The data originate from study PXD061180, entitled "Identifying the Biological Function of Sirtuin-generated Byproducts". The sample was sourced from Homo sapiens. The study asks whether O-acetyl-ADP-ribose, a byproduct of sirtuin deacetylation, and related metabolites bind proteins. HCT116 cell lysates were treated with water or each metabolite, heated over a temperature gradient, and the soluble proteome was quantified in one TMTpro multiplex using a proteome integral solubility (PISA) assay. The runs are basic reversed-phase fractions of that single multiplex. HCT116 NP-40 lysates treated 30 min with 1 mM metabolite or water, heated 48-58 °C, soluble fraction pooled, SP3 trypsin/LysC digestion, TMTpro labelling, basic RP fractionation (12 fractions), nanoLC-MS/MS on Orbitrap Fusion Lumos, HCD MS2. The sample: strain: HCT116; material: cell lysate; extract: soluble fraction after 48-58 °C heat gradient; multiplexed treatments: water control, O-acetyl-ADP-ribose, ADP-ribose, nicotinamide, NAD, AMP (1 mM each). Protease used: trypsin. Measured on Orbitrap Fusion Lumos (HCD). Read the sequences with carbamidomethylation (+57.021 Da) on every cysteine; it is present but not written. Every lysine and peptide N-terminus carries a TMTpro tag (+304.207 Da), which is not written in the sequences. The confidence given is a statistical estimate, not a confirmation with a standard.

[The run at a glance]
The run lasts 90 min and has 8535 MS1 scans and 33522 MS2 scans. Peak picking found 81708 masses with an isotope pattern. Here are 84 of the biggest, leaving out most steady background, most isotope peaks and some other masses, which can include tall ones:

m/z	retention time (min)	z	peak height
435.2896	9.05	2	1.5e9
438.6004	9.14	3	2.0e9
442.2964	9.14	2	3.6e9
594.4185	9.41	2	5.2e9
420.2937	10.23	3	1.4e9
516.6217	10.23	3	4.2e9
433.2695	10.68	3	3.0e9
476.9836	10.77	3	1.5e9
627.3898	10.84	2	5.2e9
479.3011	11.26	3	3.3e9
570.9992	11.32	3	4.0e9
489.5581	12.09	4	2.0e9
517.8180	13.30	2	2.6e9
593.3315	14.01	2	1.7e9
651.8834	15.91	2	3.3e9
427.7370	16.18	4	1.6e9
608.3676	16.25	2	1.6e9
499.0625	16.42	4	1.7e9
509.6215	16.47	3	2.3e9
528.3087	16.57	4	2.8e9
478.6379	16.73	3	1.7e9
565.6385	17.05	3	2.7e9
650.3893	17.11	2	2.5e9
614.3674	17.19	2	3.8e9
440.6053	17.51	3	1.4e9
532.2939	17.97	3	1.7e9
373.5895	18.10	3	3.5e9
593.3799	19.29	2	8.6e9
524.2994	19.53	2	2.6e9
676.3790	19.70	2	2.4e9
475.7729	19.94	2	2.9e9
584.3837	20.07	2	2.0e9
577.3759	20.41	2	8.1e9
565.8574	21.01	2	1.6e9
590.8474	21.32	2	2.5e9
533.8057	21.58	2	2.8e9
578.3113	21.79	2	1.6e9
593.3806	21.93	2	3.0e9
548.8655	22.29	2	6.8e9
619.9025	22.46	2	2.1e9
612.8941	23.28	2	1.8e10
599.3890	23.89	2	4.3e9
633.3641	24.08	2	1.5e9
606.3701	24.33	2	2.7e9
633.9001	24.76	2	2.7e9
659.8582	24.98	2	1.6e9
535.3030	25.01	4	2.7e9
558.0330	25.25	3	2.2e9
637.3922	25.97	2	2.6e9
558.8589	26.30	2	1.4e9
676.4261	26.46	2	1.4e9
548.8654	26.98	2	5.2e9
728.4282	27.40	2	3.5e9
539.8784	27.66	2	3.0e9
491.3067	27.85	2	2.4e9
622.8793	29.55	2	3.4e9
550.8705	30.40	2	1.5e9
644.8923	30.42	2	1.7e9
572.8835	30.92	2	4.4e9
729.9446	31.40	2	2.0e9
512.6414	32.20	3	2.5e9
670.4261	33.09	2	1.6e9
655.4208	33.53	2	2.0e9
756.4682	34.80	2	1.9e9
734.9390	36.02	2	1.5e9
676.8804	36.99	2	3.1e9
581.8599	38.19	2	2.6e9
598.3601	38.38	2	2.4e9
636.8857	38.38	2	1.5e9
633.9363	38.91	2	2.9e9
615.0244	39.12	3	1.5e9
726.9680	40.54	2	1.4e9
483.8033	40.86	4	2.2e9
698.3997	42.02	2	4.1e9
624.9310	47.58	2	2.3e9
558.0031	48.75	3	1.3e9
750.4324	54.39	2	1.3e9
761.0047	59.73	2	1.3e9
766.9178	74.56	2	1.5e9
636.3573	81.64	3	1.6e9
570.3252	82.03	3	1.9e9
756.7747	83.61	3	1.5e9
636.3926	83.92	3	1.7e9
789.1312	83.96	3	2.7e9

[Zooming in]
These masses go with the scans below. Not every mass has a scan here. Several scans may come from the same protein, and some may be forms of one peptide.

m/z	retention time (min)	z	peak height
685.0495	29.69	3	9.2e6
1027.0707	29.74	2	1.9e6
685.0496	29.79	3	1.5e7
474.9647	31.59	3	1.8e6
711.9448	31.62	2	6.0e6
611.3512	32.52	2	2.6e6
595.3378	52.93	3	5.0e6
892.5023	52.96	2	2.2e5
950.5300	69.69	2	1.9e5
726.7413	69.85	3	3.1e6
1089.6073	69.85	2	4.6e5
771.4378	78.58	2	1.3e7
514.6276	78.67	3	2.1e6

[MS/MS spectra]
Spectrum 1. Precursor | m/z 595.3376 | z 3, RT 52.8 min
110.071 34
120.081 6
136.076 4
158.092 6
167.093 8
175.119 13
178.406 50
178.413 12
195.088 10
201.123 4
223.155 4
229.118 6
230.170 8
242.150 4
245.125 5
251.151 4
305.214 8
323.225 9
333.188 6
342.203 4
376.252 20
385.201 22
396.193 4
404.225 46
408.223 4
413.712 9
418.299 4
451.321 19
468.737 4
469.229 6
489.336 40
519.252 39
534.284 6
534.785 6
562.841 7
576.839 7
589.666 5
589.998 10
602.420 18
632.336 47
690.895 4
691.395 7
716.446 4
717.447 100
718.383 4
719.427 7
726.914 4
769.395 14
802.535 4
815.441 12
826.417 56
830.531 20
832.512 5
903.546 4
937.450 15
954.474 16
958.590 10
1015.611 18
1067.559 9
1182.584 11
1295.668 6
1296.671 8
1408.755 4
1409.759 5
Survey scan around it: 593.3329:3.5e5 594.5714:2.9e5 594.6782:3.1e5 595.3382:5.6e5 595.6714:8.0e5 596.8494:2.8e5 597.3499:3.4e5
Best hit: ALLDLQGHLDAASR (99%)
Protein: Rab11 family-interacting protein 5 (RAB11FIP5, Q9BXF6)
What each peak is: b4 (717.447) | y8 (826.417) | y6 (632.336) | y4 (404.225) | b2 (489.336) | y5 (519.252) | imm. H (110.071) | y7²⁺ (385.201) | b5 (830.531) | b1 (376.252) | b3 (602.420) | b7 (1015.611) | y9 (954.474) | y9-NH3 (937.450) | y7 (769.395) | y1 (175.119) | y11 (1182.584) | int. GH (195.088) | parent-NH3³⁺ M+1 (589.998) | b6 (958.590) | y10 (1067.559) | y8²⁺ (413.712) | y12 M+1 (1296.671) | int. GH-CO (167.093) | intact tag (305.214) | b8²⁺ (576.839) | b10²⁺ M+1 (691.395) | y9-NH3²⁺ (469.229) | y12 (1295.668) | int. LD (229.118) | y10²⁺ M+1 (534.785) | y10²⁺ (534.284) | y1-NH3 (158.092) | y3 (333.188) | parent-NH3³⁺ (589.666) | y13 M+1 (1409.759) | y2-NH3 (245.125) | int. LD-CO (201.123) | int. HL-CO (223.155) | b10²⁺ (690.895) | y13 (1408.755) | a5 (802.535) | y9-H2O²⁺ (468.737) | int. HL (251.151) | int. LLD (342.203) | int. LQ (242.150)

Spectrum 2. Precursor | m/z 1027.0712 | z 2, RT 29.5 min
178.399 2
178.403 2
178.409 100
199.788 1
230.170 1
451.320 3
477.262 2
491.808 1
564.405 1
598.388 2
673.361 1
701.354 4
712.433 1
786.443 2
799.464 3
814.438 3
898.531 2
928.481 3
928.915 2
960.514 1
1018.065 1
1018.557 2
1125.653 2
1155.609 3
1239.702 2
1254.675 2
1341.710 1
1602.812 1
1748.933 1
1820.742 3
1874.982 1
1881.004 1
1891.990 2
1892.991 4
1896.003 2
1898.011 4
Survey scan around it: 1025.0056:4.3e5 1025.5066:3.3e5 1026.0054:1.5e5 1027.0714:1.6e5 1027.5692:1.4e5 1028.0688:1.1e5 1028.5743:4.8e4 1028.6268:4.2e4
Best hit: GDSHLNVQVSNFK (99%)
Protein: Protein LYRIC (MTDH, Q86UE4)
What each peak is: b4 (701.354) | y4 (799.464) | b8 (1155.609) | b6 (928.481) | y1 (451.320) | b5 (814.438) | b9 (1254.675) | parent-NH3²⁺ (1018.557) | y5 (898.531) | b2 (477.262) | y2 (598.388) | y8 (1239.702) | a5 (786.443) | y7 (1125.653) | b10 (1341.710) | a4 (673.361) | y3 (712.433) | parent-H2O²⁺ (1018.065) | b12 (1602.812)

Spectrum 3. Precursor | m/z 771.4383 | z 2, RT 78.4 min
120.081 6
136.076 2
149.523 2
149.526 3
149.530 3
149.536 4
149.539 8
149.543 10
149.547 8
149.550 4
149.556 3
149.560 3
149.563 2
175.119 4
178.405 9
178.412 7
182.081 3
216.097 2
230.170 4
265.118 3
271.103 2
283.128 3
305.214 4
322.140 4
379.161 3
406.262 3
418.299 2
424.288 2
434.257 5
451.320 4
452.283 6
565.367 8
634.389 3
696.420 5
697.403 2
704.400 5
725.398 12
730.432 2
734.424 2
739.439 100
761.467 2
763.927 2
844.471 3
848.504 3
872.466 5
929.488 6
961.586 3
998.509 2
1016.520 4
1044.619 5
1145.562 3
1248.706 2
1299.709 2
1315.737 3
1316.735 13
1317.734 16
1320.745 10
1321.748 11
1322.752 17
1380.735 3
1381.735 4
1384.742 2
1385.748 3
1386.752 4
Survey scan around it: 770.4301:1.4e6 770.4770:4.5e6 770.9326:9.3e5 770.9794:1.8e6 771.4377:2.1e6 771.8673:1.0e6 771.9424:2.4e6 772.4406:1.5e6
Best hit: EM[Oxidation]LSVGLGFLR (90%)
Protein: Protein LYRIC (MTDH, Q86UE4)
What each peak is: parent-CH4SO²⁺ (739.439) | imm. F (120.081) | y10-CH4SO (1044.619) | b1 (434.257) | y1 (175.119) | intact tag (305.214) | y8 (848.504) | y9 (961.586) | a1 (406.262) | y7 (761.467)

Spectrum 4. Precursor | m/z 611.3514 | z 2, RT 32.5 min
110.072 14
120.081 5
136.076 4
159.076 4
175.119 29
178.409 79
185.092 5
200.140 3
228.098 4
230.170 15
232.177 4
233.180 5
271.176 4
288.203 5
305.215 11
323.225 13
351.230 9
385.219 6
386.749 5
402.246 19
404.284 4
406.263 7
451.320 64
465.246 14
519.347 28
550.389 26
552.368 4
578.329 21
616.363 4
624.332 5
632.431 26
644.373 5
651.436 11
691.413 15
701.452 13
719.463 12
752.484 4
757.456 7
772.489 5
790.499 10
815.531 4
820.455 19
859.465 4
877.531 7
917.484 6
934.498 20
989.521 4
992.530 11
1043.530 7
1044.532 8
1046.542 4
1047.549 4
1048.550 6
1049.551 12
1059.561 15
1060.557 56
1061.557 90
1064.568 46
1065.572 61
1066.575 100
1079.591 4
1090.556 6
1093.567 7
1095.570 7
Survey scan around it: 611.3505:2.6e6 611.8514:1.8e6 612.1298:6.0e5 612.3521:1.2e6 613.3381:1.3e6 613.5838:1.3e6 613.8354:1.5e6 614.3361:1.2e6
Best hit: CLLENIR (99%)
Protein: Up-regulator of cell proliferation (URGCP, Q8TCY9)
What each peak is: y1 (175.119) | b2 (578.329) | b5 (934.498) | y3 (402.246) | b4 (820.455) | b3 (691.413) | b1 (465.246) | intact tag (305.215) | y6 (757.456) | y3-NH3 (385.219) | y2 (288.203) | y5 (644.373) | y2-NH3 (271.176)

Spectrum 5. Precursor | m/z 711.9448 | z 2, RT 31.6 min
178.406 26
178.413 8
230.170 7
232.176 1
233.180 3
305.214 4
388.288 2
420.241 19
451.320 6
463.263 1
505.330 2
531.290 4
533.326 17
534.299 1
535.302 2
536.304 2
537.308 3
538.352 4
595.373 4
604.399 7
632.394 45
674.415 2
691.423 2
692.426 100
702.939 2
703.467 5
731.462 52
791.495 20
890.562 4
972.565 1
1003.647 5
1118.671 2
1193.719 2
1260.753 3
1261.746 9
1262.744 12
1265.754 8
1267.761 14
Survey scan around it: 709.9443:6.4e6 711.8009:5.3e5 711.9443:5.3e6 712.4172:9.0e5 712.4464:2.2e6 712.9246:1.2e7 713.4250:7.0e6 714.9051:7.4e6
Best hit: DLVVPGSK (99%)
Protein: Dual specificity protein kinase TTK (TTK, P33981)
What each peak is: y4 (692.426) | b4 (731.462) | b3 (632.394) | y5 (791.495) | b1 (420.241) | b2 (533.326) | a3 (604.399) | y1 (451.320) | a4 (703.467) | y7 (1003.647) | intact tag (305.214) | y6 (890.562) | y3 (595.373) | y2 (538.352) | a2 (505.330) | parent-H2O²⁺ (702.939) | y4-H2O (674.415) | b7 (972.565)

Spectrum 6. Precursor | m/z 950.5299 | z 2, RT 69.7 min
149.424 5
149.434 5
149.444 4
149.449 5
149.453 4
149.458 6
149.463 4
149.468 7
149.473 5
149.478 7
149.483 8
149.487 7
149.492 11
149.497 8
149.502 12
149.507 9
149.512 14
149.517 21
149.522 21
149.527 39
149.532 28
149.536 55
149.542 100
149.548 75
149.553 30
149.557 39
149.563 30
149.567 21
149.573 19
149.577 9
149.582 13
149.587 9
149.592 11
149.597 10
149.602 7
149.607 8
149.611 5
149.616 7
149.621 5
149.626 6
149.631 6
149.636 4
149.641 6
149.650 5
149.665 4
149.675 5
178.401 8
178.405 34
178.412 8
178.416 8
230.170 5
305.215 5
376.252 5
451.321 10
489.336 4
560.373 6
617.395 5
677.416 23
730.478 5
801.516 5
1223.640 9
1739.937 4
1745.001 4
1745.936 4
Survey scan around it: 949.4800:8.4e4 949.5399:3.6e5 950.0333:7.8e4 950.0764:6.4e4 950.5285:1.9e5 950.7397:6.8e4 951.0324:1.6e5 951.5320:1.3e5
Best hit: ALAGLAFCDPEK (90%)
Protein: Up-regulator of cell proliferation (URGCP, Q8TCY9)
What each peak is: y3 (677.416) | y1 (451.321) | b9 (1223.640) | b3 (560.373) | b6 (801.516) | b1 (376.252) | b4 (617.395) | intact tag (305.215) | b5 (730.478) | b2 (489.336)

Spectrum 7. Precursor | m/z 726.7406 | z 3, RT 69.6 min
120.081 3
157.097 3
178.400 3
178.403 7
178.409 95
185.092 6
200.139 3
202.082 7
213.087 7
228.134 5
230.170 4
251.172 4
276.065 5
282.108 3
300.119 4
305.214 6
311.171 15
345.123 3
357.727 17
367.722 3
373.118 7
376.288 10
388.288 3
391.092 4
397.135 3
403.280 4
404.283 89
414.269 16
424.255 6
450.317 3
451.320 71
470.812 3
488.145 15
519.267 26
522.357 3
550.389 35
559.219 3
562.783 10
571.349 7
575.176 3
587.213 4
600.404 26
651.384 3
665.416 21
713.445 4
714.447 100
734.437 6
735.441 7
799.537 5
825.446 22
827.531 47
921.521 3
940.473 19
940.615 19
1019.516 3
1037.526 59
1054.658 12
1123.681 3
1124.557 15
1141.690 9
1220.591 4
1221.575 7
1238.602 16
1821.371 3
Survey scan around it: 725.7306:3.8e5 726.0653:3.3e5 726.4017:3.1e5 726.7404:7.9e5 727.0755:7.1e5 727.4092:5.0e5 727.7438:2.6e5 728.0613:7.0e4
Best hit: VPVNLLNSPDCDVK (99%)
Protein: Dual specificity protein kinase TTK (TTK, P33981)
What each peak is: b4 (714.447) | b1 (404.283) | y1 (451.320) | y6 (1037.526) | b5 (827.531) | y2 (550.389) | y6²⁺ (519.267) | b3 (600.404) | y4 (825.446) | y3 (665.416) | y5 (940.473) | b6 (940.615) | y8 (1238.602) | int. PDCD (488.145) | int. PVN (311.171) | y7 (1124.557) | b7 (1054.658) | a1 (376.288) | y7²⁺ (562.783) | b8 (1141.690) | int. NS (202.082) | int. PD (213.087) | int. PDC (373.118) | y8-NH3 (1221.575) | int. SP (185.092) | intact tag (305.214) | int. PVNL (424.255) | int. NL (228.134) | a5 (799.537) | int. DC (276.065) | int. SPD (300.119) | y8-H2O (1220.591) | int. DCD (391.092) | int. PDCDV (587.213) | y6-H2O (1019.516) | b8-H2O (1123.681) | int. PVNLLN (651.384) | int. NL-CO (200.139) | int. SP-CO (157.097) | int. SPD-H2O (282.108)

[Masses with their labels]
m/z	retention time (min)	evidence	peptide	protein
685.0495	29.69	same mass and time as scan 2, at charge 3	GDSHLNVQVSNFK	MTDH
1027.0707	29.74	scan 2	GDSHLNVQVSNFK	MTDH
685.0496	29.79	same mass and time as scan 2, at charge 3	GDSHLNVQVSNFK	MTDH
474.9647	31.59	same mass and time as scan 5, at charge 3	DLVVPGSK	TTK
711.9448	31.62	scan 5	DLVVPGSK	TTK
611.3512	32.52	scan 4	CLLENIR	URGCP
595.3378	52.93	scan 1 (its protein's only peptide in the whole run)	ALLDLQGHLDAASR	RAB11FIP5 (rests on one peptide)
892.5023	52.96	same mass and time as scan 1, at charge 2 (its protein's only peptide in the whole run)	ALLDLQGHLDAASR	RAB11FIP5 (rests on one peptide)
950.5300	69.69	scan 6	ALAGLAFCDPEK	URGCP
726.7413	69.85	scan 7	VPVNLLNSPDCDVK	TTK
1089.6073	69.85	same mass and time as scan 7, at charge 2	VPVNLLNSPDCDVK	TTK
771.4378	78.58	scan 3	EM[Oxidation]LSVGLGFLR	MTDH
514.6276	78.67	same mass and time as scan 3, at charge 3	EM[Oxidation]LSVGLGFLR	MTDH

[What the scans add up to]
- Scans 2 and 3: 2 peptides of Protein LYRIC (MTDH, Q86UE4). These scans cover residues 23-33 and 249-261 of its 582 residues.
- Scans 4 and 6: 2 peptides of Up-regulator of cell proliferation (URGCP, Q8TCY9). These scans cover residues 861-872 and 905-911 of its 931 residues.
- Scans 5 and 7: 2 peptides of Dual specificity protein kinase TTK (TTK, P33981). These scans cover residues 274-287 and 308-315 of its 857 residues.